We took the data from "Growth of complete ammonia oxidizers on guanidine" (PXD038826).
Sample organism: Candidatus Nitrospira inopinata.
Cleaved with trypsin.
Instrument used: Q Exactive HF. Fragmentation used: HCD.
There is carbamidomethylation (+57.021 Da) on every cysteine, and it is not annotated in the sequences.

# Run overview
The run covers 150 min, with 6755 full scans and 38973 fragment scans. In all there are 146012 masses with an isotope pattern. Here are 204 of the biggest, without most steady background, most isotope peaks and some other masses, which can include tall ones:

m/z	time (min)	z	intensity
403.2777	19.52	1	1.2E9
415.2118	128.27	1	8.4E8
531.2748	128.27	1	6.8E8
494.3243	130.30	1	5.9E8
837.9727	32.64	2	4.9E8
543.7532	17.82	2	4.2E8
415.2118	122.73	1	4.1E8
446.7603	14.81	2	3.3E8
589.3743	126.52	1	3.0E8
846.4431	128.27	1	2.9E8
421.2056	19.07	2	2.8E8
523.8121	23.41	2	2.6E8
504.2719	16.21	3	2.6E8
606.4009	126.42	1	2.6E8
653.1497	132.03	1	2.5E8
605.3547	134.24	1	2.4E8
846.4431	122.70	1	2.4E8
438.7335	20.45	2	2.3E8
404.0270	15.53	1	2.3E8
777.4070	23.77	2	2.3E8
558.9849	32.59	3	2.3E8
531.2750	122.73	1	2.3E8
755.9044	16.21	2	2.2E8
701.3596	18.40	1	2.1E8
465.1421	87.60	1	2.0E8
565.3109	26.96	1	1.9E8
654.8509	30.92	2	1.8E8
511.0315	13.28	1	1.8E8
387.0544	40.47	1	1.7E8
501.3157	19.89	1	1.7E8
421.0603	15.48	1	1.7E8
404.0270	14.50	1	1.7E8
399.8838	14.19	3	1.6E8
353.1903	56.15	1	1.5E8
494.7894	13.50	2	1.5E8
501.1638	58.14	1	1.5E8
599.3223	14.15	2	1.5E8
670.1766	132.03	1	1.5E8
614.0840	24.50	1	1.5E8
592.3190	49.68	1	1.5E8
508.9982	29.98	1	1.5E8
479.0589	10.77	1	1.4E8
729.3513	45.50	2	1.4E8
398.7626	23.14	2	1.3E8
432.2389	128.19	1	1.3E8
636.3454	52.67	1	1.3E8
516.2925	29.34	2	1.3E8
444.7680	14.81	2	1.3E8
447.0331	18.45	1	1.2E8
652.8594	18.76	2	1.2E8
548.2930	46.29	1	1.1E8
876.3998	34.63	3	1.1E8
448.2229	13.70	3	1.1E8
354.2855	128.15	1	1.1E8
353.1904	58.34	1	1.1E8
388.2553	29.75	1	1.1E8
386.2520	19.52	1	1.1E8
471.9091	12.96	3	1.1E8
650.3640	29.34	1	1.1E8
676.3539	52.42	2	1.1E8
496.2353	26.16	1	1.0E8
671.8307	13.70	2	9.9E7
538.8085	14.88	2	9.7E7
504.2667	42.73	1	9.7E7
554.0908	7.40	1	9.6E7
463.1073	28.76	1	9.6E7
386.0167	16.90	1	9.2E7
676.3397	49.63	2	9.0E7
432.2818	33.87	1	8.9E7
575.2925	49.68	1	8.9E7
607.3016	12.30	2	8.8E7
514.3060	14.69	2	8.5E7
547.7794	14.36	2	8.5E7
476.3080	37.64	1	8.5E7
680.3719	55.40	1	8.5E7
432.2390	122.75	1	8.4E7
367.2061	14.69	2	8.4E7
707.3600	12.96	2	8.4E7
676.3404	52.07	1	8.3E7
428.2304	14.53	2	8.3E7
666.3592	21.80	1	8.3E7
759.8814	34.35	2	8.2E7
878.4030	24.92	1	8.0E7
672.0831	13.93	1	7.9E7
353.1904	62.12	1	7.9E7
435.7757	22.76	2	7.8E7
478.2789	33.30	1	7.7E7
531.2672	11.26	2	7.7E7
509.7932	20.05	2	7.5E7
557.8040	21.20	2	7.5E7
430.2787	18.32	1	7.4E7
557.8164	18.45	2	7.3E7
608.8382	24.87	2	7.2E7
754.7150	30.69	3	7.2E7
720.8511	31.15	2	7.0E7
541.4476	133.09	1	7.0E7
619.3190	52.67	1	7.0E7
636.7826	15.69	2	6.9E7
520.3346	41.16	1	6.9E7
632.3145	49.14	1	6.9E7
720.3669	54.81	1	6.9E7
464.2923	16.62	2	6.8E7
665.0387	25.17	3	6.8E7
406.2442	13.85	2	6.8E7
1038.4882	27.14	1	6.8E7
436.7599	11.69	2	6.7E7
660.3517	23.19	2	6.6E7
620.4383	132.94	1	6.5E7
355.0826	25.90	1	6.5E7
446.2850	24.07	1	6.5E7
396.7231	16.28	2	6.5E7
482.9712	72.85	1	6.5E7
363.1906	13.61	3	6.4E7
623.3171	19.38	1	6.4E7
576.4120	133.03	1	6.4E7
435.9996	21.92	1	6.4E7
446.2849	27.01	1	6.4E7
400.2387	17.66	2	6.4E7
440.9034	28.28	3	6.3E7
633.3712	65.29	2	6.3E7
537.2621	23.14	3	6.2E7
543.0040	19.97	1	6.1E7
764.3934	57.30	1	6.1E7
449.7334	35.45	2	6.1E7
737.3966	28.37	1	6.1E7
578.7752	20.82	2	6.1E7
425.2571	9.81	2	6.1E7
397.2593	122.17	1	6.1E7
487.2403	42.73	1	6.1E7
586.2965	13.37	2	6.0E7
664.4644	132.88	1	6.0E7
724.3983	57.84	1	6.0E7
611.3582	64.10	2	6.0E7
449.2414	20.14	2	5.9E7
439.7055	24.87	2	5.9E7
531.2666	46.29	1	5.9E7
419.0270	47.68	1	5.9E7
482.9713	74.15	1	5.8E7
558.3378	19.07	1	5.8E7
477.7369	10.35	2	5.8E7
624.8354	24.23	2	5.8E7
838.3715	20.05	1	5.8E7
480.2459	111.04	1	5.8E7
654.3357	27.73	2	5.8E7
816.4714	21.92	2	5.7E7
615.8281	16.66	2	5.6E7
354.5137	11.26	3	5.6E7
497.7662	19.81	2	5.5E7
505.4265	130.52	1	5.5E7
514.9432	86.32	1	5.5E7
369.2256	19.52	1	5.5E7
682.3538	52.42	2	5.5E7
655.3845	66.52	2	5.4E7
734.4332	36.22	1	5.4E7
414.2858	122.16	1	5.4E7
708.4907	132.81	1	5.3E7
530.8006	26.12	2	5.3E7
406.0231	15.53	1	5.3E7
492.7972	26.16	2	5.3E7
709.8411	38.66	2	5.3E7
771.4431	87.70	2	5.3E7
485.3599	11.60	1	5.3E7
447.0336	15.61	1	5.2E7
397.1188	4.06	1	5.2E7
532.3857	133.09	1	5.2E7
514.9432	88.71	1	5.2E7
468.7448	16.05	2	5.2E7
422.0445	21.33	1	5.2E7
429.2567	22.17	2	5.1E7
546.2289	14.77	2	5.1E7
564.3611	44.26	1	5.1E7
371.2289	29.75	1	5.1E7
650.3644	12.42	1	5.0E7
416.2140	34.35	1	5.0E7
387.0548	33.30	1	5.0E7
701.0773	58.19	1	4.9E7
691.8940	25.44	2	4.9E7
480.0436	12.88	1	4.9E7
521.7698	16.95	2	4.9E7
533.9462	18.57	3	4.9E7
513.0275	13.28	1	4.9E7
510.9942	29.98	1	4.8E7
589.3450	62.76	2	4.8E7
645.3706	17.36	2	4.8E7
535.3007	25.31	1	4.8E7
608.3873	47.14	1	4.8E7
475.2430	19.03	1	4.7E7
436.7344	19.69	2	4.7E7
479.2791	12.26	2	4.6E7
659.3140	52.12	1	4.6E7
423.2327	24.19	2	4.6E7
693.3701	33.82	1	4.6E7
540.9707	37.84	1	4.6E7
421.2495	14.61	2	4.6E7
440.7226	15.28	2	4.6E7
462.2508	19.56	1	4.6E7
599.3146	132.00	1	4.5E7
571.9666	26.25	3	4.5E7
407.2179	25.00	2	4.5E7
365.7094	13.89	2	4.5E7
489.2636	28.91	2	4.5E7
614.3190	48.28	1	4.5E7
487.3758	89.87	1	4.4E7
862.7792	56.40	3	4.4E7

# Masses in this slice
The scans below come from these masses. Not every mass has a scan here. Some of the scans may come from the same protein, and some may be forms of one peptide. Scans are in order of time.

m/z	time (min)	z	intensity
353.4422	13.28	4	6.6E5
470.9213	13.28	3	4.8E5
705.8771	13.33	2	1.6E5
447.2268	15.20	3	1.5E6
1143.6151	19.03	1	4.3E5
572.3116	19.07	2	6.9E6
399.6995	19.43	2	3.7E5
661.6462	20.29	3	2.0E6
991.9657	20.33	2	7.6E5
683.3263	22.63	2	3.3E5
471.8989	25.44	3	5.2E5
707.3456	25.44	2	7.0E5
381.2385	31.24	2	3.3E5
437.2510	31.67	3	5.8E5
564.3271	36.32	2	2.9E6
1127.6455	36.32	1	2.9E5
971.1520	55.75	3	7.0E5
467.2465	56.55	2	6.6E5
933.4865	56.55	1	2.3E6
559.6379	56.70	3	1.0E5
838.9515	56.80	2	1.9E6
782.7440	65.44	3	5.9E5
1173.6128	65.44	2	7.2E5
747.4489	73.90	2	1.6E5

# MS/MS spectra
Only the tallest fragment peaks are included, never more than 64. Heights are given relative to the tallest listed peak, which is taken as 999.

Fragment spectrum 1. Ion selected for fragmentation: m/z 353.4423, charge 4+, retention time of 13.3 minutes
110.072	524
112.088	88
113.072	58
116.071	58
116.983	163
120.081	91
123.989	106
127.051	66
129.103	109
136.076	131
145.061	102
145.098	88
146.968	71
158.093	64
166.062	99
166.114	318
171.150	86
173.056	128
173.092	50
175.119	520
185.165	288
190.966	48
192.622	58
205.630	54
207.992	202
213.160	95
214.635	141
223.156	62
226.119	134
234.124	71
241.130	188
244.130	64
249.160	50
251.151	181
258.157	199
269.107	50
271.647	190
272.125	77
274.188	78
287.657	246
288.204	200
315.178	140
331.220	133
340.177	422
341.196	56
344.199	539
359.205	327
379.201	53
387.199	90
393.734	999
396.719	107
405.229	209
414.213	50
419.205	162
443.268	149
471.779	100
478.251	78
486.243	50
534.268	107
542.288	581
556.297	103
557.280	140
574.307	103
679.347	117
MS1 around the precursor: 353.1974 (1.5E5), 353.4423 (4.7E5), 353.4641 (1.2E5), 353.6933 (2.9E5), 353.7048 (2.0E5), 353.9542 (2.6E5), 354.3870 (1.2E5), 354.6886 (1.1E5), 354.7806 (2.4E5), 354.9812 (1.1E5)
Sequence: TRTPYLHHMVR
Chance of being right: 99%
Protein: Putative Pyruvate decarboxylase (NITINOP_2195, A0A0S4KTS1, Candidatus Nitrospira)
Fragment annotation:
110.072	524	immonium H
112.088	88	immonium R-NH3
113.072	58	none
116.071	58	none
116.983	163	none
120.081	91	none
123.989	106	none
127.051	66	none
129.103	109	none
136.076	131	immonium Y
145.061	102	none
145.098	88	none
146.968	71	none
158.093	64	y1-NH3
166.062	99	none
166.114	318	none
171.150	86	none
173.056	128	none
173.092	50	none
175.119	520	y1
185.165	288	none
190.966	48	none
192.622	58	none
205.630	54	none
207.992	202	none
213.160	95	none
214.635	141	none
223.156	62	none
226.119	134	none
234.124	71	none
241.130	188	b2-NH3
244.130	64	none
249.160	50	none
251.151	181	none
258.157	199	b2
269.107	50	none
271.647	190	y4^2+
272.125	77	none
274.188	78	y2
287.657	246	none
288.204	200	none
315.178	140	none
331.220	133	none
340.177	422	y5^2+
341.196	56	b3-H2O
344.199	539	none
359.205	327	b3
379.201	53	none
387.199	90	none
393.734	999	none
396.719	107	y6^2+
405.229	209	y3
414.213	50	internal-YLH
419.205	162	none
443.268	149	none
471.779	100	none
478.251	78	y7^2+
486.243	50	none
534.268	107	none
542.288	581	y4
556.297	103	none
557.280	140	none
574.307	103	none
679.347	117	y5

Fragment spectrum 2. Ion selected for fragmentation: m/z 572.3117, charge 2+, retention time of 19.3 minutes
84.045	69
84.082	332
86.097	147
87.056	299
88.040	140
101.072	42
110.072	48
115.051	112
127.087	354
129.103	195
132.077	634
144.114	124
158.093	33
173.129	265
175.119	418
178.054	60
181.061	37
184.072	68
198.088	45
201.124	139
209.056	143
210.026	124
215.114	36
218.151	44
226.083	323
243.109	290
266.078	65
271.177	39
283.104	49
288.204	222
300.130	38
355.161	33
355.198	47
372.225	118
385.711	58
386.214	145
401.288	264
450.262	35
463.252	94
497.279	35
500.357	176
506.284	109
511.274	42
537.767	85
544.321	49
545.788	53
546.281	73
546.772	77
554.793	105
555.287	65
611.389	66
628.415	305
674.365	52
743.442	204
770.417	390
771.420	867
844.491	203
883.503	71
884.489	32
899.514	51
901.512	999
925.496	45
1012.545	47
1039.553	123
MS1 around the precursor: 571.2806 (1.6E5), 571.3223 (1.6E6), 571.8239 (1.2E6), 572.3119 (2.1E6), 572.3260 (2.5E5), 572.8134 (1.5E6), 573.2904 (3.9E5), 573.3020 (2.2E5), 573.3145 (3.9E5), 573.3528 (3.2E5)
Sequence: NQGTDQVILR
Chance of being right: 99%
Protein: Haemolysin-type calcium binding-related domain-containing protein (NITINOP_3209, A0A0S4KVM6, Candidatus Nitrospira)
Fragment annotation:
84.045	69	immonium Q-NH3
84.082	332	none
86.097	147	immonium L/I
87.056	299	a1
88.040	140	immonium D
101.072	42	immonium Q
110.072	48	none
115.051	112	none
127.087	354	none
129.103	195	none
132.077	634	none
144.114	124	none
158.093	33	y1-NH3
173.129	265	none
175.119	418	y1
178.054	60	none
181.061	37	none
184.072	68	none
198.088	45	none
201.124	139	none
209.056	143	none
210.026	124	none
215.114	36	a2
218.151	44	none
226.083	323	b2-NH3
243.109	290	b2
266.078	65	none
271.177	39	y2-NH3
283.104	49	b3-NH3
288.204	222	y2
300.130	38	b3
355.161	33	none
355.198	47	none
372.225	118	y6^2+
385.711	58	none
386.214	145	none
401.288	264	y3
450.262	35	none
463.252	94	none
497.279	35	none
500.357	176	y4
506.284	109	y9-H2O^2+
511.274	42	none
537.767	85	none
544.321	49	none
545.788	53	none
546.281	73	none
546.772	77	none
554.793	105	none
555.287	65	none
611.389	66	y5-NH3
628.415	305	y5
674.365	52	none
743.442	204	y6
770.417	390	none
771.420	867	none
844.491	203	y7
883.503	71	y8-H2O
884.489	32	y8-NH3
899.514	51	none
901.512	999	y8
925.496	45	none
1012.545	47	y9-NH3
1039.553	123	none

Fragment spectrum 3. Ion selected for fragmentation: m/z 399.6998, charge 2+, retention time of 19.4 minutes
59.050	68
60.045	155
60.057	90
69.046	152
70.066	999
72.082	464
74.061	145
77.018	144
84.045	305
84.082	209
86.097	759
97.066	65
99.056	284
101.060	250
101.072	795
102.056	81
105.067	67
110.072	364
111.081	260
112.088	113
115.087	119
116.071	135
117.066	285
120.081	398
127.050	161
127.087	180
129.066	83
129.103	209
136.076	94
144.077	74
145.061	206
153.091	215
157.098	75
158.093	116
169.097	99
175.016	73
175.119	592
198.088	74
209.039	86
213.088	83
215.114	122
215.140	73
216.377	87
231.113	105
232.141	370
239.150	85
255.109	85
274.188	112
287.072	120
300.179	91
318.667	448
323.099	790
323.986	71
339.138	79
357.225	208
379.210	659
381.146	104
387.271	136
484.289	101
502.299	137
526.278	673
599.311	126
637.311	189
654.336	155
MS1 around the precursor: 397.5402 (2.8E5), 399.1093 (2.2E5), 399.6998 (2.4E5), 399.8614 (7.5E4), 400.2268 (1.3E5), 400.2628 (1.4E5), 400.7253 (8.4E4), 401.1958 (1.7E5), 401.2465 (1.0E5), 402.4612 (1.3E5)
Sequence: GSQFFGR
Chance of being right: 90%
Protein: Haemolysin-type calcium binding-related domain-containing protein (NITINOP_3209, A0A0S4KVM6, Candidatus Nitrospira)
Fragment annotation:
59.050	68	none
60.045	155	immonium S
60.057	90	none
69.046	152	none
70.066	999	none
72.082	464	none
74.061	145	none
77.018	144	none
84.045	305	immonium Q-NH3
84.082	209	none
86.097	759	none
97.066	65	none
99.056	284	none
101.060	250	none
101.072	795	immonium Q
102.056	81	none
105.067	67	none
110.072	364	none
111.081	260	none
112.088	113	immonium R-NH3
115.087	119	none
116.071	135	none
117.066	285	a2
120.081	398	immonium F
127.050	161	b2-H2O
127.087	180	none
129.066	83	none
129.103	209	none
136.076	94	none
144.077	74	none
145.061	206	b2
153.091	215	none
157.098	75	none
158.093	116	y1-NH3
169.097	99	none
175.016	73	none
175.119	592	y1
198.088	74	none
209.039	86	none
213.088	83	none
215.114	122	y2-NH3
215.140	73	none
216.377	87	none
231.113	105	none
232.141	370	y2
239.150	85	none
255.109	85	b3-H2O
274.188	112	none
287.072	120	none
300.179	91	none
318.667	448	none
323.099	790	none
323.986	71	none
339.138	79	none
357.225	208	none
379.210	659	y3
381.146	104	none
387.271	136	none
484.289	101	none
502.299	137	none
526.278	673	y4
599.311	126	none
637.311	189	y5-NH3
654.336	155	y5

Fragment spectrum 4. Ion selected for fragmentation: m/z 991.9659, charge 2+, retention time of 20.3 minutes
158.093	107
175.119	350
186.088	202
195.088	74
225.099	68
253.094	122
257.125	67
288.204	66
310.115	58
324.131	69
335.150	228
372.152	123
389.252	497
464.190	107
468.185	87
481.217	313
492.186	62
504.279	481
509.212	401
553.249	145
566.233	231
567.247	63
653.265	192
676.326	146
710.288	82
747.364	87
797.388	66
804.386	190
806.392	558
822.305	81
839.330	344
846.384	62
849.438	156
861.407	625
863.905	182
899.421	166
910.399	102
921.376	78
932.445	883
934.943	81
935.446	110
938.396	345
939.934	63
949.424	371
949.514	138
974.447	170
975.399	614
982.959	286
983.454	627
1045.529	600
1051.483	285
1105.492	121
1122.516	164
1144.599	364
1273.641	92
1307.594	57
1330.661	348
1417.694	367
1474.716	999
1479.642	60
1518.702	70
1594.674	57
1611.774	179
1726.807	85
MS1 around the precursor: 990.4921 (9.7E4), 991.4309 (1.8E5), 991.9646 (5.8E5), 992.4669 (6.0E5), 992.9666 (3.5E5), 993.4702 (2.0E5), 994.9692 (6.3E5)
Sequence: NAADHGSGEVIAGGAGDDTIR
Chance of being right: 99%
Protein: Haemolysin-type calcium binding-related domain-containing protein (NITINOP_3209, A0A0S4KVM6, Candidatus Nitrospira)
Fragment annotation:
158.093	107	a2
175.119	350	y1
186.088	202	b2
195.088	74	internal-HG
225.099	68	internal-DH-CO
253.094	122	internal-DH
257.125	67	b3
288.204	66	y2
310.115	58	internal-DHG
324.131	69	internal-ADH
335.150	228	none
372.152	123	b4
389.252	497	y3
464.190	107	none
468.185	87	none
481.217	313	a5
492.186	62	b5-NH3
504.279	481	y4
509.212	401	b5
553.249	145	b12-NH3^2+
566.233	231	b6
567.247	63	none
653.265	192	b7
676.326	146	y6
710.288	82	b8
747.364	87	y7
797.388	66	y17-H2O^2+
804.386	190	y8
806.392	558	y17^2+
822.305	81	b9-NH3
839.330	344	b9
846.384	62	none
849.438	156	none
861.407	625	y9
863.905	182	y18^2+
899.421	166	y19^2+
910.399	102	a10
921.376	78	b10-NH3
932.445	883	y10
934.943	81	y20^2+
935.446	110	y20^2+ 13C
938.396	345	b10
939.934	63	none
949.424	371	none
949.514	138	none
974.447	170	none
975.399	614	none
982.959	286	parent-H2O^2+
983.454	627	parent-NH3^2+
1045.529	600	y11
1051.483	285	b11
1105.492	121	b12-NH3
1122.516	164	b12
1144.599	364	y12
1273.641	92	y13
1307.594	57	b15
1330.661	348	y14
1417.694	367	y15
1474.716	999	y16
1479.642	60	b17
1518.702	70	none
1594.674	57	b18
1611.774	179	y17
1726.807	85	y18

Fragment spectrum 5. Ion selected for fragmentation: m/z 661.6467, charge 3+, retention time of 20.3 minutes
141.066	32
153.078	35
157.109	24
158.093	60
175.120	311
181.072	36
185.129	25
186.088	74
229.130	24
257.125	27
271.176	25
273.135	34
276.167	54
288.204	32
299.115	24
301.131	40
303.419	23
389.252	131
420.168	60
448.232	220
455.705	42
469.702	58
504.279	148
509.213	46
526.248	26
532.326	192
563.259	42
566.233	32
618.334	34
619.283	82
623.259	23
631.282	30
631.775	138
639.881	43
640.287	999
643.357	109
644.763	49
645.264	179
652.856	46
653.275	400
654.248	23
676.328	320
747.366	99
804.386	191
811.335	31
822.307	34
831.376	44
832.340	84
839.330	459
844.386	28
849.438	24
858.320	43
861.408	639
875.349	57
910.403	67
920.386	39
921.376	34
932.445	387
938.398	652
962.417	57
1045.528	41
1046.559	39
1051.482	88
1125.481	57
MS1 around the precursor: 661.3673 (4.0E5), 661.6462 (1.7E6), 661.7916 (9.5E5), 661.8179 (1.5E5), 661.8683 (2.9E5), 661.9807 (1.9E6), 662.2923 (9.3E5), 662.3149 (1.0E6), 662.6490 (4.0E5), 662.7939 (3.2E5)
Same neutral mass as scan 4, at another charge and at about the same time. Recurring here: that scan's y3, y4, y6, y7, y8, y9, y10 and y11.
Sequence: NAADHGSGEVIAGGAGDDTIR
Chance of being right: 99%
Protein: Haemolysin-type calcium binding-related domain-containing protein (NITINOP_3209, A0A0S4KVM6, Candidatus Nitrospira)
Fragment annotation:
141.066	32	none
153.078	35	none
157.109	24	y1-H2O
158.093	60	a2
175.120	311	y1
181.072	36	none
185.129	25	internal-IA
186.088	74	b2
229.130	24	a3
257.125	27	b3
271.176	25	y2-NH3
273.135	34	none
276.167	54	none
288.204	32	y2
299.115	24	none
301.131	40	none
303.419	23	none
389.252	131	y3
420.168	60	b9^2+
448.232	220	none
455.705	42	none
469.702	58	b10^2+
504.279	148	y4
509.213	46	b5
526.248	26	b11^2+
532.326	192	none
563.259	42	none
566.233	32	b6
618.334	34	none
619.283	82	none
623.259	23	none
631.282	30	none
631.775	138	none
639.881	43	none
640.287	999	none
643.357	109	none
644.763	49	none
645.264	179	none
652.856	46	none
653.275	400	none
654.248	23	none
676.328	320	y6
747.366	99	y7
804.386	191	y8
811.335	31	a9
822.307	34	b9-NH3
831.376	44	none
832.340	84	none
839.330	459	b9
844.386	28	y9-NH3
849.438	24	none
858.320	43	none
861.408	639	y9
875.349	57	none
910.403	67	a10
920.386	39	b10-H2O
921.376	34	b10-NH3
932.445	387	y10
938.398	652	b10
962.417	57	none
1045.528	41	y11
1046.559	39	none
1051.482	88	b11
1125.481	57	none

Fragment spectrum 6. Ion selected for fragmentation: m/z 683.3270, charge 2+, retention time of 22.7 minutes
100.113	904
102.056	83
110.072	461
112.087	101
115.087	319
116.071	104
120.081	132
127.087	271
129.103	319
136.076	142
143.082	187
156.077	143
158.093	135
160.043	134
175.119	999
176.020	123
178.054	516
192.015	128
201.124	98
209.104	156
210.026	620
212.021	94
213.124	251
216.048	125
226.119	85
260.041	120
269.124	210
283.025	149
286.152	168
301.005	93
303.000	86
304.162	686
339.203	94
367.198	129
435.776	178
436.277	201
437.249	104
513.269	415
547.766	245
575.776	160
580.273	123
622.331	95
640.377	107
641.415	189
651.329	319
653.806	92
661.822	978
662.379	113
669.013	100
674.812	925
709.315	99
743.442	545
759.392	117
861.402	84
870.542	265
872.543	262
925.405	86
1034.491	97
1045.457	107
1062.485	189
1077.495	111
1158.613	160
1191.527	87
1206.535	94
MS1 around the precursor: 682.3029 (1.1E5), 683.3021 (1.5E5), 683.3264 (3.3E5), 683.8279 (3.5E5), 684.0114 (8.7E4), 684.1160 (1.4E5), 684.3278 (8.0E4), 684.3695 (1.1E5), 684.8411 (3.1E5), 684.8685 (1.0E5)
Sequence: (carb)-VETQREFEER
Chance of being right: 90%
Protein: Putative Pyruvate decarboxylase (NITINOP_2195, A0A0S4KTS1, Candidatus Nitrospira)
Fragment annotation:
100.113	904	none
102.056	83	immonium E
110.072	461	none
112.087	101	immonium R-NH3
115.087	319	a1
116.071	104	none
120.081	132	immonium F
127.087	271	none
129.103	319	none
136.076	142	none
143.082	187	b1
156.077	143	none
158.093	135	y1-NH3
160.043	134	none
175.119	999	y1
176.020	123	none
178.054	516	none
192.015	128	none
201.124	98	none
209.104	156	none
210.026	620	none
212.021	94	none
213.124	251	none
216.048	125	none
226.119	85	none
260.041	120	none
269.124	210	none
283.025	149	none
286.152	168	y2-H2O
301.005	93	none
303.000	86	none
304.162	686	y2
339.203	94	none
367.198	129	none
435.776	178	none
436.277	201	none
437.249	104	none
513.269	415	none
547.766	245	y8^2+
575.776	160	none
580.273	123	y4
622.331	95	none
640.377	107	none
641.415	189	none
651.329	319	none
653.806	92	none
661.822	978	none
662.379	113	none
669.013	100	none
674.812	925	parent-NH3^2+
709.315	99	y5
743.442	545	none
759.392	117	none
861.402	84	none
870.542	265	none
872.543	262	none
925.405	86	none
1034.491	97	a8
1045.457	107	b8-NH3
1062.485	189	b8
1077.495	111	y8-NH3
1158.613	160	none
1191.527	87	b9
1206.535	94	y9-NH3

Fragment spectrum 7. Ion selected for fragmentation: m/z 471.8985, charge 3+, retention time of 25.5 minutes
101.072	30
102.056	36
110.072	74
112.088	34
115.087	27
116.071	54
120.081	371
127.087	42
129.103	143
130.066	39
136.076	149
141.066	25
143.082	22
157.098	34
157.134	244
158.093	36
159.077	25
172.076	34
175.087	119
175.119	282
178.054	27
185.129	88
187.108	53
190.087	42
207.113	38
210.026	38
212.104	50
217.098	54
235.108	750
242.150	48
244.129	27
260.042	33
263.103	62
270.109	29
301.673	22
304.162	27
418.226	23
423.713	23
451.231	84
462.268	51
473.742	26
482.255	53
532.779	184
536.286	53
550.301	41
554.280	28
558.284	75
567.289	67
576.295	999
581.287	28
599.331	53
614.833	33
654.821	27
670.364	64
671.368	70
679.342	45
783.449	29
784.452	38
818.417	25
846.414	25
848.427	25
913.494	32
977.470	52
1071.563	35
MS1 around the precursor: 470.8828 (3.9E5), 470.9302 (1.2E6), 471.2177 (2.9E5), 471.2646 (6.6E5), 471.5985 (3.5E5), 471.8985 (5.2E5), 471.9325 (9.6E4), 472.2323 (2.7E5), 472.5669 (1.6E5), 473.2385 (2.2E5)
Sequence: DFSTQREVFER
Chance of being right: 99%
Protein: Putative Pyruvate decarboxylase (NITINOP_2195, A0A0S4KTS1, Candidatus Nitrospira)
Fragment annotation:
101.072	30	immonium Q
102.056	36	immonium E
110.072	74	none
112.088	34	immonium R-NH3
115.087	27	none
116.071	54	none
120.081	371	immonium F
127.087	42	none
129.103	143	none
130.066	39	none
136.076	149	none
141.066	25	none
143.082	22	none
157.098	34	none
157.134	244	none
158.093	36	y1-NH3
159.077	25	none
172.076	34	none
175.087	119	none
175.119	282	y1
178.054	27	none
185.129	88	none
187.108	53	none
190.087	42	none
207.113	38	none
210.026	38	none
212.104	50	none
217.098	54	none
235.108	750	a2
242.150	48	none
244.129	27	none
260.042	33	none
263.103	62	b2
270.109	29	none
301.673	22	none
304.162	27	y2
418.226	23	y6^2+
423.713	23	none
451.231	84	y3
462.268	51	none
473.742	26	y7-NH3^2+
482.255	53	y7^2+
532.779	184	y8^2+
536.286	53	none
550.301	41	y4
554.280	28	none
558.284	75	none
567.289	67	y9-H2O^2+
576.295	999	y9^2+
581.287	28	none
599.331	53	none
614.833	33	none
654.821	27	none
670.364	64	none
671.368	70	none
679.342	45	y5
783.449	29	none
784.452	38	none
818.417	25	y6-NH3
846.414	25	none
848.427	25	none
913.494	32	none
977.470	52	none
1071.563	35	none
Probable second peptide in the scan: ALGVGTELAHSSIR (3+, m/z 470.93): b2 = 185.129, b3 = 242.150, y4 = 462.268, y5 = 599.331, y6 = 670.364, y7 = 783.449

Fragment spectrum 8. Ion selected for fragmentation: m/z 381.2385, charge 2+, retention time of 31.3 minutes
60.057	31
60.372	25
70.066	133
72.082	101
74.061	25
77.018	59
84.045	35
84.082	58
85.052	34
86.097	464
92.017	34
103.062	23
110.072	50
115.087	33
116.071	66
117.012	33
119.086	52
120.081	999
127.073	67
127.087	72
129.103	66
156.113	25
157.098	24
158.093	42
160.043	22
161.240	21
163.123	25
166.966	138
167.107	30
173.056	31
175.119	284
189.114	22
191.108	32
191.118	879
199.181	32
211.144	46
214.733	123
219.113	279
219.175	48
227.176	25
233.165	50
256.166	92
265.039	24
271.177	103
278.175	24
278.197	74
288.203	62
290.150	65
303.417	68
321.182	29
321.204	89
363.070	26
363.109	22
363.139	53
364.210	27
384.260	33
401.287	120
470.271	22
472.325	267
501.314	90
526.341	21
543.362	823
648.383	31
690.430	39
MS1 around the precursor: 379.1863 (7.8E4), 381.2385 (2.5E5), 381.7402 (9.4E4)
Sequence: AFAALLR
Chance of being right: 99%
Protein: Putative Pyruvate decarboxylase (NITINOP_2195, A0A0S4KTS1, Candidatus Nitrospira)
Fragment annotation:
60.057	31	none
60.372	25	none
70.066	133	none
72.082	101	none
74.061	25	none
77.018	59	none
84.045	35	none
84.082	58	none
85.052	34	none
86.097	464	immonium L/I
92.017	34	none
103.062	23	none
110.072	50	none
115.087	33	none
116.071	66	none
117.012	33	none
119.086	52	none
120.081	999	immonium F
127.073	67	none
127.087	72	none
129.103	66	none
156.113	25	none
157.098	24	none
158.093	42	y1-NH3
160.043	22	none
161.240	21	none
163.123	25	none
166.966	138	none
167.107	30	none
173.056	31	none
175.119	284	y1
189.114	22	none
191.108	32	none
191.118	879	a2
199.181	32	internal-LL-CO
211.144	46	none
214.733	123	none
219.113	279	b2
219.175	48	none
227.176	25	internal-LL
233.165	50	none
256.166	92	internal-AAL
265.039	24	none
271.177	103	y2-NH3
278.175	24	none
278.197	74	none
288.203	62	y2
290.150	65	b3
303.417	68	none
321.182	29	none
321.204	89	none
363.070	26	none
363.109	22	none
363.139	53	none
364.210	27	none
384.260	33	y3-NH3
401.287	120	y3
470.271	22	none
472.325	267	y4
501.314	90	none
526.341	21	none
543.362	823	y5
648.383	31	none
690.430	39	y6

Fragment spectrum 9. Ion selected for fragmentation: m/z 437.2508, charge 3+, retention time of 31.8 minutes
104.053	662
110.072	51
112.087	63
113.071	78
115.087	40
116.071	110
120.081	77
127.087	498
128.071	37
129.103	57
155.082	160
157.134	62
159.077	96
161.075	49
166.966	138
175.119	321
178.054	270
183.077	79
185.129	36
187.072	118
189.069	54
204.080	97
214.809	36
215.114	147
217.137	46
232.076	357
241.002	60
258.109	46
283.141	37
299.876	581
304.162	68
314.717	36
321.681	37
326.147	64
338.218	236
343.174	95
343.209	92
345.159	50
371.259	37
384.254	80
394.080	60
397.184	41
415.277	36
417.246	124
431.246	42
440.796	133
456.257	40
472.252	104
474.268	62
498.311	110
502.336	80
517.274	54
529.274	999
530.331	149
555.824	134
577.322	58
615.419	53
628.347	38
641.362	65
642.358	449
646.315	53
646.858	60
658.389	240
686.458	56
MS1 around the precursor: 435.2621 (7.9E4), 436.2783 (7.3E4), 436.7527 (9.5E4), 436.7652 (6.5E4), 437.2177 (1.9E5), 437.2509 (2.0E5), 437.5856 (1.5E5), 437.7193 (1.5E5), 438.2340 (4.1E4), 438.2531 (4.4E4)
Sequence: not identified

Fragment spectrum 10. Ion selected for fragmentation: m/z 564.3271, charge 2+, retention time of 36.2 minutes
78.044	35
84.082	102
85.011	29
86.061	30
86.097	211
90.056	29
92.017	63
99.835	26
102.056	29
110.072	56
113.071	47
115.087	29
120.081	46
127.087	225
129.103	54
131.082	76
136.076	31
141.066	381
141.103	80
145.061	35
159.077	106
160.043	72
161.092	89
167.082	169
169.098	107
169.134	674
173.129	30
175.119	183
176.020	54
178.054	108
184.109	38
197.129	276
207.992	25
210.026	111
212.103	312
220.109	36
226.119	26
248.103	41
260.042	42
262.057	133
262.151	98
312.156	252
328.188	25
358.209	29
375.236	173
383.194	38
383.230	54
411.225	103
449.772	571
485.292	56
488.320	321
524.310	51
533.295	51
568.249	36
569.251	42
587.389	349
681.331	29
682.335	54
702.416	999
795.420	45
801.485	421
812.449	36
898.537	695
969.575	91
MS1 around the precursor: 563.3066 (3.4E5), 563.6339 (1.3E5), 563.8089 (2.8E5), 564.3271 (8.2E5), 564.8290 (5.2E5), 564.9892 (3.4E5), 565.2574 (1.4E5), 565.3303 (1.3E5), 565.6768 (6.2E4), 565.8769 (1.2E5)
Sequence: GTAPVDVILSR
Chance of being right: 99%
Protein: Haemolysin-type calcium binding-related domain-containing protein (NITINOP_3209, A0A0S4KVM6, Candidatus Nitrospira)
Fragment annotation:
78.044	35	none
84.082	102	none
85.011	29	none
86.061	30	none
86.097	211	immonium L/I
90.056	29	none
92.017	63	none
99.835	26	none
102.056	29	none
110.072	56	none
113.071	47	none
115.087	29	none
120.081	46	none
127.087	225	none
129.103	54	none
131.082	76	a2
136.076	31	none
141.066	381	b2-H2O
141.103	80	internal-AP-CO
145.061	35	none
159.077	106	b2
160.043	72	none
161.092	89	none
167.082	169	none
169.098	107	internal-AP
169.134	674	internal-PV-CO
173.129	30	none
175.119	183	y1
176.020	54	none
178.054	108	none
184.109	38	none
197.129	276	internal-PV
207.992	25	none
210.026	111	none
212.103	312	b3-H2O
220.109	36	none
226.119	26	none
248.103	41	none
260.042	42	none
262.057	133	none
262.151	98	y2
312.156	252	internal-PVD
328.188	25	internal-DVI
358.209	29	y3-NH3
375.236	173	y3
383.194	38	internal-APVD
383.230	54	none
411.225	103	internal-PVDV
449.772	571	y8^2+
485.292	56	y9^2+
488.320	321	y4
524.310	51	internal-PVDVI
533.295	51	none
568.249	36	none
569.251	42	none
587.389	349	y5
681.331	29	none
682.335	54	none
702.416	999	y6
795.420	45	none
801.485	421	y7
812.449	36	none
898.537	695	y8
969.575	91	y9

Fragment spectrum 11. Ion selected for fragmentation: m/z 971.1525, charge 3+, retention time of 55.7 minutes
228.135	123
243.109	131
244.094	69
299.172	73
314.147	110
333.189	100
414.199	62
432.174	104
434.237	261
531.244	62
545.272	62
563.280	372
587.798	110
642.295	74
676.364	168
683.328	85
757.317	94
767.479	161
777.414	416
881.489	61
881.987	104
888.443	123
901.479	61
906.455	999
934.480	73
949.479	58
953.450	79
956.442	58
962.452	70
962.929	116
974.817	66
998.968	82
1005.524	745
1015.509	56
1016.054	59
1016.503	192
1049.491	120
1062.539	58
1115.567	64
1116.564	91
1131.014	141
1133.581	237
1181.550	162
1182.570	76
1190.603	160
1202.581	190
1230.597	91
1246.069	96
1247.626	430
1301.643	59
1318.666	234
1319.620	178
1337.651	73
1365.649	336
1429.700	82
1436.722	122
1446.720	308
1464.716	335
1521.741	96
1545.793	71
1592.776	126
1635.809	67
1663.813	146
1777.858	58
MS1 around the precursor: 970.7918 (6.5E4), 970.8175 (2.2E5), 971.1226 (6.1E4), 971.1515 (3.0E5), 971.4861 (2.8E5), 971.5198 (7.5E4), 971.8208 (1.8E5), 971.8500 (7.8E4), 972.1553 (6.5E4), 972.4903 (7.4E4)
Sequence: TSDQVTIRDWYVGAANQVETIETGTR with an M+1 precursor
Chance of being right: 99%
Protein: Haemolysin-type calcium binding-related domain-containing protein (NITINOP_3209, A0A0S4KVM6, Candidatus Nitrospira)
Fragment annotation:
228.135	123	internal-QV
243.109	131	internal-NQ
244.094	69	internal-DQ
299.172	73	internal-VGAA
314.147	110	internal-ANQ
333.189	100	y3
414.199	62	none
432.174	104	b4
434.237	261	y4
531.244	62	b5
545.272	62	y5-H2O
563.280	372	y5
587.798	110	none
642.295	74	none
676.364	168	y6
683.328	85	b11^2+
757.317	94	none
767.479	161	none
777.414	416	y7
881.489	61	none
881.987	104	none
888.443	123	y8-H2O
901.479	61	b8
906.455	999	y8
934.480	73	none
949.479	58	none
953.450	79	none
956.442	58	none
962.452	70	none
962.929	116	none
974.817	66	none
998.968	82	none
1005.524	745	y9
1015.509	56	none
1016.054	59	none
1016.503	192	b9
1049.491	120	none
1062.539	58	none
1115.567	64	y10-H2O
1116.564	91	y10-NH3
1131.014	141	none
1133.581	237	y10
1181.550	162	none
1182.570	76	none
1190.603	160	y21^2+
1202.581	190	b10
1230.597	91	y11-NH3
1246.069	96	none
1247.626	430	y11
1301.643	59	y12-NH3
1318.666	234	y12
1319.620	178	none
1337.651	73	a11
1365.649	336	b11
1429.700	82	y14-NH3
1436.722	122	a12
1446.720	308	y14
1464.716	335	b12
1521.741	96	b13
1545.793	71	y15
1592.776	126	b14
1635.809	67	a15
1663.813	146	b15
1777.858	58	b16

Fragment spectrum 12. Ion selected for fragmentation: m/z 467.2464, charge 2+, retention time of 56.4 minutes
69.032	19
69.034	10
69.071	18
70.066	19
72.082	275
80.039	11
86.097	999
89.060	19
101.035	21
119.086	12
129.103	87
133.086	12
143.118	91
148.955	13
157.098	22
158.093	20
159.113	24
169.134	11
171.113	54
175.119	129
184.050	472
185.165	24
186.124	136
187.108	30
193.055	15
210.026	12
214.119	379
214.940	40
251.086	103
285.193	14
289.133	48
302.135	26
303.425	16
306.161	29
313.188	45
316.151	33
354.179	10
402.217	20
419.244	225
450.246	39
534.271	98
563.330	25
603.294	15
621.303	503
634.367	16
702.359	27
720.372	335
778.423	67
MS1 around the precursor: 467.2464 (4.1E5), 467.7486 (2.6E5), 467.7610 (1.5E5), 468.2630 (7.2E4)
Sequence: (carb)-GIVSDLMR
Chance of being right: 85%
Lower-ranked matches: another sequence or form 15%
Protein: Haemolysin-type calcium binding-related domain-containing protein (NITINOP_3209, A0A0S4KVM6, Candidatus Nitrospira)
Fragment annotation:
69.032	19	none
69.034	10	none
69.071	18	none
70.066	19	none
72.082	275	immonium V
80.039	11	none
86.097	999	immonium L/I
89.060	19	none
101.035	21	b1
119.086	12	none
129.103	87	none
133.086	12	none
143.118	91	none
148.955	13	none
157.098	22	none
158.093	20	y1-NH3
159.113	24	internal-VS-CO
169.134	11	none
171.113	54	none
175.119	129	y1
184.050	472	none
185.165	24	none
186.124	136	a2
187.108	30	internal-VS
193.055	15	none
210.026	12	none
214.119	379	b2
214.940	40	none
251.086	103	none
285.193	14	a3
289.133	48	y2-NH3
302.135	26	internal-VSD
303.425	16	none
306.161	29	y2
313.188	45	b3
316.151	33	internal-SDL
354.179	10	none
402.217	20	y3-NH3
419.244	225	y3
450.246	39	none
534.271	98	y4
563.330	25	none
603.294	15	y5-H2O
621.303	503	y5
634.367	16	none
702.359	27	y6-H2O
720.372	335	y6
778.423	67	none

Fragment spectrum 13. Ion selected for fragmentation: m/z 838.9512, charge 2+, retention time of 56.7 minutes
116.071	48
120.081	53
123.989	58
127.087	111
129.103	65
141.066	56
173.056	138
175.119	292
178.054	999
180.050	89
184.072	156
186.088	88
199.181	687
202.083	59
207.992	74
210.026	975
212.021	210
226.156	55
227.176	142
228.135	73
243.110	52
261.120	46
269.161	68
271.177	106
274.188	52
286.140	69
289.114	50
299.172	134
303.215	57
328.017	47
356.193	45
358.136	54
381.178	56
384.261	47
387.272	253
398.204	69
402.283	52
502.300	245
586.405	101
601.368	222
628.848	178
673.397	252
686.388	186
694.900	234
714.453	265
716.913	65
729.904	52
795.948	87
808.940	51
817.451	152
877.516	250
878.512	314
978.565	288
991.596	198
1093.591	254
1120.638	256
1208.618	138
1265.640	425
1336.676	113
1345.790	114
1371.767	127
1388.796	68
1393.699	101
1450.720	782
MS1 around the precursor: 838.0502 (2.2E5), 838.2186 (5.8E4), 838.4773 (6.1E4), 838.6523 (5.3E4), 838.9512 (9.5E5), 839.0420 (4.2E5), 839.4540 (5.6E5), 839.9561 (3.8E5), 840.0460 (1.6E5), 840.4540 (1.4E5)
Sequence: LIGGAGDDTYLVDLVR
Chance of being right: 99%
Protein: Haemolysin-type calcium binding-related domain-containing protein (NITINOP_3209, A0A0S4KVM6, Candidatus Nitrospira)
Fragment annotation:
116.071	48	none
120.081	53	none
123.989	58	none
127.087	111	none
129.103	65	none
141.066	56	none
173.056	138	internal-GD
175.119	292	y1
178.054	999	none
180.050	89	none
184.072	156	none
186.088	88	internal-GGA
199.181	687	a2
202.083	59	none
207.992	74	none
210.026	975	none
212.021	210	none
226.156	55	none
227.176	142	b2
228.135	73	internal-IGG
243.110	52	internal-GGAG
261.120	46	none
269.161	68	none
271.177	106	none
274.188	52	y2
286.140	69	none
289.114	50	none
299.172	134	internal-IGGA
303.215	57	none
328.017	47	none
356.193	45	none
358.136	54	none
381.178	56	none
384.261	47	none
387.272	253	y3
398.204	69	none
402.283	52	none
502.300	245	y4
586.405	101	none
601.368	222	y5
628.848	178	none
673.397	252	none
686.388	186	none
694.900	234	none
714.453	265	y6
716.913	65	none
729.904	52	none
795.948	87	none
808.940	51	none
817.451	152	none
877.516	250	y7
878.512	314	none
978.565	288	y8
991.596	198	none
1093.591	254	y9
1120.638	256	none
1208.618	138	y10
1265.640	425	y11
1336.676	113	y12
1345.790	114	none
1371.767	127	none
1388.796	68	none
1393.699	101	y13
1450.720	782	y14

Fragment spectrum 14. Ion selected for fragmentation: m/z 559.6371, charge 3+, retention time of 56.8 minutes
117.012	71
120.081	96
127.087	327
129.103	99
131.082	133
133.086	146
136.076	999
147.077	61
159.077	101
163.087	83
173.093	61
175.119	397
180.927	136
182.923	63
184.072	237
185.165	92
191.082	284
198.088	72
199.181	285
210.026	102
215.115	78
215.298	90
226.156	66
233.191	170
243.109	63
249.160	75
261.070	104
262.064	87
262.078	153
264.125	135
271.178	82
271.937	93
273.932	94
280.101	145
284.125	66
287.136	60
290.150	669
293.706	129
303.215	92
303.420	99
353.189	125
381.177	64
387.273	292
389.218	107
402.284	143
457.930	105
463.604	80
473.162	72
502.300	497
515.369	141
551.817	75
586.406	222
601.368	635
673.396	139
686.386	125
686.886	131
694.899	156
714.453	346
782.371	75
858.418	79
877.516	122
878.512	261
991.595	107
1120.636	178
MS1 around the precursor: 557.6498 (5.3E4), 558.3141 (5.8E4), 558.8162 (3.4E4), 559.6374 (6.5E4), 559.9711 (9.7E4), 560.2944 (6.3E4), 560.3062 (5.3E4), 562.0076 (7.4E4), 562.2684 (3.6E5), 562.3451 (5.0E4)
The same neutral mass as scan 13, in a different charge state and at about the same time. The peaks in common include that scan's y1, y3, y4, y5, y6 and y7.
Sequence: LIGGAGDDTYLVDLVR
Chance of being right: 90%
Protein: Haemolysin-type calcium binding-related domain-containing protein (NITINOP_3209, A0A0S4KVM6, Candidatus Nitrospira)
Fragment annotation:
117.012	71	none
120.081	96	none
127.087	327	none
129.103	99	none
131.082	133	none
133.086	146	none
136.076	999	immonium Y
147.077	61	none
159.077	101	none
163.087	83	none
173.093	61	none
175.119	397	y1
180.927	136	none
182.923	63	none
184.072	237	none
185.165	92	none
191.082	284	none
198.088	72	none
199.181	285	a2
210.026	102	none
215.115	78	none
215.298	90	none
226.156	66	none
233.191	170	none
243.109	63	internal-GGAG
249.160	75	none
261.070	104	none
262.064	87	none
262.078	153	none
264.125	135	none
271.178	82	none
271.937	93	none
273.932	94	none
280.101	145	none
284.125	66	none
287.136	60	none
290.150	669	none
293.706	129	none
303.215	92	none
303.420	99	none
353.189	125	none
381.177	64	none
387.273	292	y3
389.218	107	none
402.284	143	none
457.930	105	none
463.604	80	none
473.162	72	none
502.300	497	y4
515.369	141	none
551.817	75	none
586.406	222	none
601.368	635	y5
673.396	139	none
686.386	125	none
686.886	131	none
694.899	156	none
714.453	346	y6
782.371	75	b9-H2O
858.418	79	none
877.516	122	y7
878.512	261	none
991.595	107	none
1120.636	178	none

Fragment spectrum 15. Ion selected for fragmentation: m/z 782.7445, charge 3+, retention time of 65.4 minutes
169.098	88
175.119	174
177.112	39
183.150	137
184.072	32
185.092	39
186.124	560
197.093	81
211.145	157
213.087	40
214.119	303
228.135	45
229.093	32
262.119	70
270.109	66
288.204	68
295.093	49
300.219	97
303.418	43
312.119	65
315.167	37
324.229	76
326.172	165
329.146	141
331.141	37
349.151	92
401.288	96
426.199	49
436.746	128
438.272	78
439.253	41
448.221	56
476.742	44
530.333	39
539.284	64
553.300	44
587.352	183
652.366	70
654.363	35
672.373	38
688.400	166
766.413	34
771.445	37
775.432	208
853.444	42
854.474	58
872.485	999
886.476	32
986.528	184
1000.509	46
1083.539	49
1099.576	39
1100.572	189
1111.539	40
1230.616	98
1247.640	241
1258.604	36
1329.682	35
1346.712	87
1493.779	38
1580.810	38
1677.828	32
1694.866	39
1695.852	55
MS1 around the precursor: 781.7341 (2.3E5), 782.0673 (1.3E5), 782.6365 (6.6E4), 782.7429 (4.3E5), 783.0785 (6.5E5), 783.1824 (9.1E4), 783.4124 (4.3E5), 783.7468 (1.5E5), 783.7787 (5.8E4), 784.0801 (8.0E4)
Sequence: NVDPIINSFVFNNPSTGELLR
Chance of being right: 99%
Protein: Haemolysin-type calcium binding-related domain-containing protein (NITINOP_3209, A0A0S4KVM6, Candidatus Nitrospira)
Fragment annotation:
169.098	88	none
175.119	174	y1
177.112	39	none
183.150	137	internal-PI-CO
184.072	32	none
185.092	39	internal-PS
186.124	560	a2
197.093	81	b2-NH3
211.145	157	internal-PI
213.087	40	internal-DP
214.119	303	b2
228.135	45	internal-IN
229.093	32	internal-NN
262.119	70	internal-FN
270.109	66	none
288.204	68	y2
295.093	49	none
300.219	97	none
303.418	43	none
312.119	65	b3-NH3
315.167	37	internal-INS
324.229	76	internal-PII
326.172	165	internal-DPI
329.146	141	b3
331.141	37	internal-NSF-H2O
349.151	92	internal-NSF
401.288	96	y3
426.199	49	b4
436.746	128	y8^2+
438.272	78	internal-PIIN
439.253	41	internal-DPII
448.221	56	internal-NSFV
476.742	44	none
530.333	39	y4
539.284	64	b5
553.300	44	none
587.352	183	y5
652.366	70	b6
654.363	35	none
672.373	38	internal-PIINSF
688.400	166	y6
766.413	34	b7
771.445	37	none
775.432	208	y7
853.444	42	b8
854.474	58	y8-H2O
872.485	999	y8
886.476	32	none
986.528	184	y9
1000.509	46	b9
1083.539	49	y10-NH3
1099.576	39	b10
1100.572	189	y10
1111.539	40	none
1230.616	98	y11-NH3
1247.640	241	y11
1258.604	36	none
1329.682	35	y12-NH3
1346.712	87	y12
1493.779	38	y13
1580.810	38	y14
1677.828	32	y15-NH3
1694.866	39	y15
1695.852	55	none

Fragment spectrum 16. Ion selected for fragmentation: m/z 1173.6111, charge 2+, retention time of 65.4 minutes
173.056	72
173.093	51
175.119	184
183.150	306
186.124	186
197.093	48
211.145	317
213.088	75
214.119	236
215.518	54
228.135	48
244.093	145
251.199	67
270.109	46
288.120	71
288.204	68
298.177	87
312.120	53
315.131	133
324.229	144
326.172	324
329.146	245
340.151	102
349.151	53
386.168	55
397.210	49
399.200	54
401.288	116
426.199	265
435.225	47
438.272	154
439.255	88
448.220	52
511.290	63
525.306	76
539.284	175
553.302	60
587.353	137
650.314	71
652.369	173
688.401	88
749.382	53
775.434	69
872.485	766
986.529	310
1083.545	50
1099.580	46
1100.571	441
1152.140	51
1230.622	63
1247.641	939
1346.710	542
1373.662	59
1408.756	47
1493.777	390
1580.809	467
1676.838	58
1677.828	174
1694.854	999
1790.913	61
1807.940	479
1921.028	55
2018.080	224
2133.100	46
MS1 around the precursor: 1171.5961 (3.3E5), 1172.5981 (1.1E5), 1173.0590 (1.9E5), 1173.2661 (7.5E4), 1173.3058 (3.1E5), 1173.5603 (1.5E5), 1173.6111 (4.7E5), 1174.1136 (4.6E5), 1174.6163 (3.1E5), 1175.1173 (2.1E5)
The same neutral mass as scan 15, in a different charge state and at about the same time. The peaks in common include that scan's y8, y9, y10, y11, y12, y13, y14 and y15.
Sequence: NVDPIINSFVFNNPSTGELLR
Chance of being right: 99%
Protein: Haemolysin-type calcium binding-related domain-containing protein (NITINOP_3209, A0A0S4KVM6, Candidatus Nitrospira)
Fragment annotation:
173.056	72	none
173.093	51	none
175.119	184	y1
183.150	306	internal-PI-CO
186.124	186	a2
197.093	48	b2-NH3
211.145	317	internal-PI
213.088	75	internal-DP
214.119	236	b2
215.518	54	none
228.135	48	internal-IN
244.093	145	none
251.199	67	none
270.109	46	internal-TGE-H2O
288.120	71	internal-TGE
288.204	68	y2
298.177	87	none
312.120	53	b3-NH3
315.131	133	none
324.229	144	internal-PII
326.172	324	internal-DPI
329.146	245	b3
340.151	102	none
349.151	53	internal-NSF
386.168	55	none
397.210	49	none
399.200	54	none
401.288	116	y3
426.199	265	b4
435.225	47	none
438.272	154	internal-PIIN
439.255	88	internal-DPII
448.220	52	internal-NSFV
511.290	63	a5
525.306	76	internal-PIINS
539.284	175	b5
553.302	60	none
587.353	137	y5
650.314	71	none
652.369	173	b6
688.401	88	y6
749.382	53	b7-NH3
775.434	69	y7
872.485	766	y8
986.529	310	y9
1083.545	50	y10-NH3
1099.580	46	b10
1100.571	441	y10
1152.140	51	none
1230.622	63	y11-NH3
1247.641	939	y11
1346.710	542	y12
1373.662	59	none
1408.756	47	none
1493.777	390	y13
1580.809	467	y14
1676.838	58	y15-H2O
1677.828	174	y15-NH3
1694.854	999	y15
1790.913	61	y16-NH3
1807.940	479	y16
1921.028	55	y17
2018.080	224	y18
2133.100	46	y19

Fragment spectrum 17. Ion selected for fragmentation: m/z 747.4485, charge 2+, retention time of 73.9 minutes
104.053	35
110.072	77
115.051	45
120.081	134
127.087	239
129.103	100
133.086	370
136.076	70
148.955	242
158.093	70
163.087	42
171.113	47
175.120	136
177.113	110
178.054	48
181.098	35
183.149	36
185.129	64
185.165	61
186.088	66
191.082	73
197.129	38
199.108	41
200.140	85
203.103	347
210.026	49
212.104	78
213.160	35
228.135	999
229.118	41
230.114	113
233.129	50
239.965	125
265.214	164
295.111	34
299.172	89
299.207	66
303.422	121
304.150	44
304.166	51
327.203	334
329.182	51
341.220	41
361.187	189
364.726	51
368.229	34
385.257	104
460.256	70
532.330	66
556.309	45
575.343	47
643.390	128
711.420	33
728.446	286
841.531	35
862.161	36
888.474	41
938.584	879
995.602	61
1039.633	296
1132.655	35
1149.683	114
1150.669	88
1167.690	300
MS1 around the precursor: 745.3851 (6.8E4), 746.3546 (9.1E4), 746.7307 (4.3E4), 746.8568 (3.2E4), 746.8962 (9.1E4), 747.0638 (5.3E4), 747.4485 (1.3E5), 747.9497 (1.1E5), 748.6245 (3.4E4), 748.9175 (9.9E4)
Sequence: (carb)-ALVQTPLPVFPLR
Chance of being right: 85%
Lower-ranked matches: another sequence or form 15%
Protein: Putative Pyruvate decarboxylase (NITINOP_2195, A0A0S4KTS1, Candidatus Nitrospira)
Fragment annotation:
104.053	35	none
110.072	77	none
115.051	45	b1
120.081	134	immonium F
127.087	239	none
129.103	100	none
133.086	370	none
136.076	70	none
148.955	242	none
158.093	70	y1-NH3
163.087	42	none
171.113	47	internal-TP-CO
175.120	136	y1
177.113	110	none
178.054	48	none
181.098	35	internal-TP-H2O
183.149	36	none
185.129	64	none
185.165	61	internal-LV-CO
186.088	66	none
191.082	73	none
197.129	38	internal-PV
199.108	41	internal-TP
200.140	85	a2
203.103	347	none
210.026	49	none
212.104	78	internal-QT-H2O
213.160	35	internal-LV
228.135	999	b2
229.118	41	none
230.114	113	internal-QT
233.129	50	none
239.965	125	none
265.214	164	none
295.111	34	none
299.172	89	none
299.207	66	a3
303.422	121	none
304.150	44	none
304.166	51	none
327.203	334	b3
329.182	51	internal-VQT
341.220	41	internal-LVQ
361.187	189	none
364.726	51	y6^2+
368.229	34	y3-NH3
385.257	104	y3
460.256	70	none
532.330	66	y4
556.309	45	b5
575.343	47	y10-H2O^2+
643.390	128	none
711.420	33	y6-NH3
728.446	286	y6
841.531	35	y7
862.161	36	none
888.474	41	none
938.584	879	y8
995.602	61	none
1039.633	296	y9
1132.655	35	none
1149.683	114	y10-H2O
1150.669	88	y10-NH3
1167.690	300	y10

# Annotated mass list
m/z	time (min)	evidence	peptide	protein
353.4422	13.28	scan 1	TRTPYLHHMVR	Putative Pyruvate decarboxylase (A0A0S4KTS1)
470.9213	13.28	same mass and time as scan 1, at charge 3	TRTPYLHHMVR	Putative Pyruvate decarboxylase (A0A0S4KTS1)
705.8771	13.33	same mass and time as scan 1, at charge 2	TRTPYLHHMVR	Putative Pyruvate decarboxylase (A0A0S4KTS1)
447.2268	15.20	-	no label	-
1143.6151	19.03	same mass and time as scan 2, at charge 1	NQGTDQVILR	Haemolysin-type calcium binding-related domain-containing protein (A0A0S4KVM6)
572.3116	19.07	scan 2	NQGTDQVILR	Haemolysin-type calcium binding-related domain-containing protein (A0A0S4KVM6)
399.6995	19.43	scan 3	GSQFFGR	Haemolysin-type calcium binding-related domain-containing protein (A0A0S4KVM6)
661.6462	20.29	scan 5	NAADHGSGEVIAGGAGDDTIR	Haemolysin-type calcium binding-related domain-containing protein (A0A0S4KVM6)
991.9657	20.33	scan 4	NAADHGSGEVIAGGAGDDTIR	Haemolysin-type calcium binding-related domain-containing protein (A0A0S4KVM6)
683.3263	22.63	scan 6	(carb)-VETQREFEER	Putative Pyruvate decarboxylase (A0A0S4KTS1)
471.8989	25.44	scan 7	DFSTQREVFER	Putative Pyruvate decarboxylase (A0A0S4KTS1)
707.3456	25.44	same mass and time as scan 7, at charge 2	DFSTQREVFER	Putative Pyruvate decarboxylase (A0A0S4KTS1)
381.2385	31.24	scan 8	AFAALLR	Putative Pyruvate decarboxylase (A0A0S4KTS1)
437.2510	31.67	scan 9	no label	-
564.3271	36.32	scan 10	GTAPVDVILSR	Haemolysin-type calcium binding-related domain-containing protein (A0A0S4KVM6)
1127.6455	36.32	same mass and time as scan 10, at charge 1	GTAPVDVILSR	Haemolysin-type calcium binding-related domain-containing protein (A0A0S4KVM6)
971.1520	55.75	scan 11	TSDQVTIRDWYVGAANQVETIETGTR with an M+1 precursor	Haemolysin-type calcium binding-related domain-containing protein (A0A0S4KVM6)
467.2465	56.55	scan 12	(carb)-GIVSDLMR	Haemolysin-type calcium binding-related domain-containing protein (A0A0S4KVM6)
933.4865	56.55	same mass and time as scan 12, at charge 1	(carb)-GIVSDLMR	Haemolysin-type calcium binding-related domain-containing protein (A0A0S4KVM6)
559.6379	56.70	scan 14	LIGGAGDDTYLVDLVR	Haemolysin-type calcium binding-related domain-containing protein (A0A0S4KVM6)
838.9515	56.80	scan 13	LIGGAGDDTYLVDLVR	Haemolysin-type calcium binding-related domain-containing protein (A0A0S4KVM6)
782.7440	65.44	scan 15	NVDPIINSFVFNNPSTGELLR	Haemolysin-type calcium binding-related domain-containing protein (A0A0S4KVM6)
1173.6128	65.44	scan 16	NVDPIINSFVFNNPSTGELLR	Haemolysin-type calcium binding-related domain-containing protein (A0A0S4KVM6)
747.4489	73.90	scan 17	(carb)-ALVQTPLPVFPLR	Putative Pyruvate decarboxylase (A0A0S4KTS1)

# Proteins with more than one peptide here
- Scans 1, 6, 7, 8 and 17: 5 peptides of Putative Pyruvate decarboxylase (NITINOP_2195, A0A0S4KTS1, Candidatus Nitrospira). These scans cover residues 108-129, 150-156, 329-341 and 499-508 of its 551 residues.
- Scans 2, 3, 4, 5, 10, 11, 12, 13, 14, 15 and 16: 8 peptides of Haemolysin-type calcium binding-related domain-containing protein (NITINOP_3209, A0A0S4KVM6, Candidatus Nitrospira). These scans cover residues 75-102, 285-305, 601-616, 636-653, 758-768 and 780-805 of its 863 residues.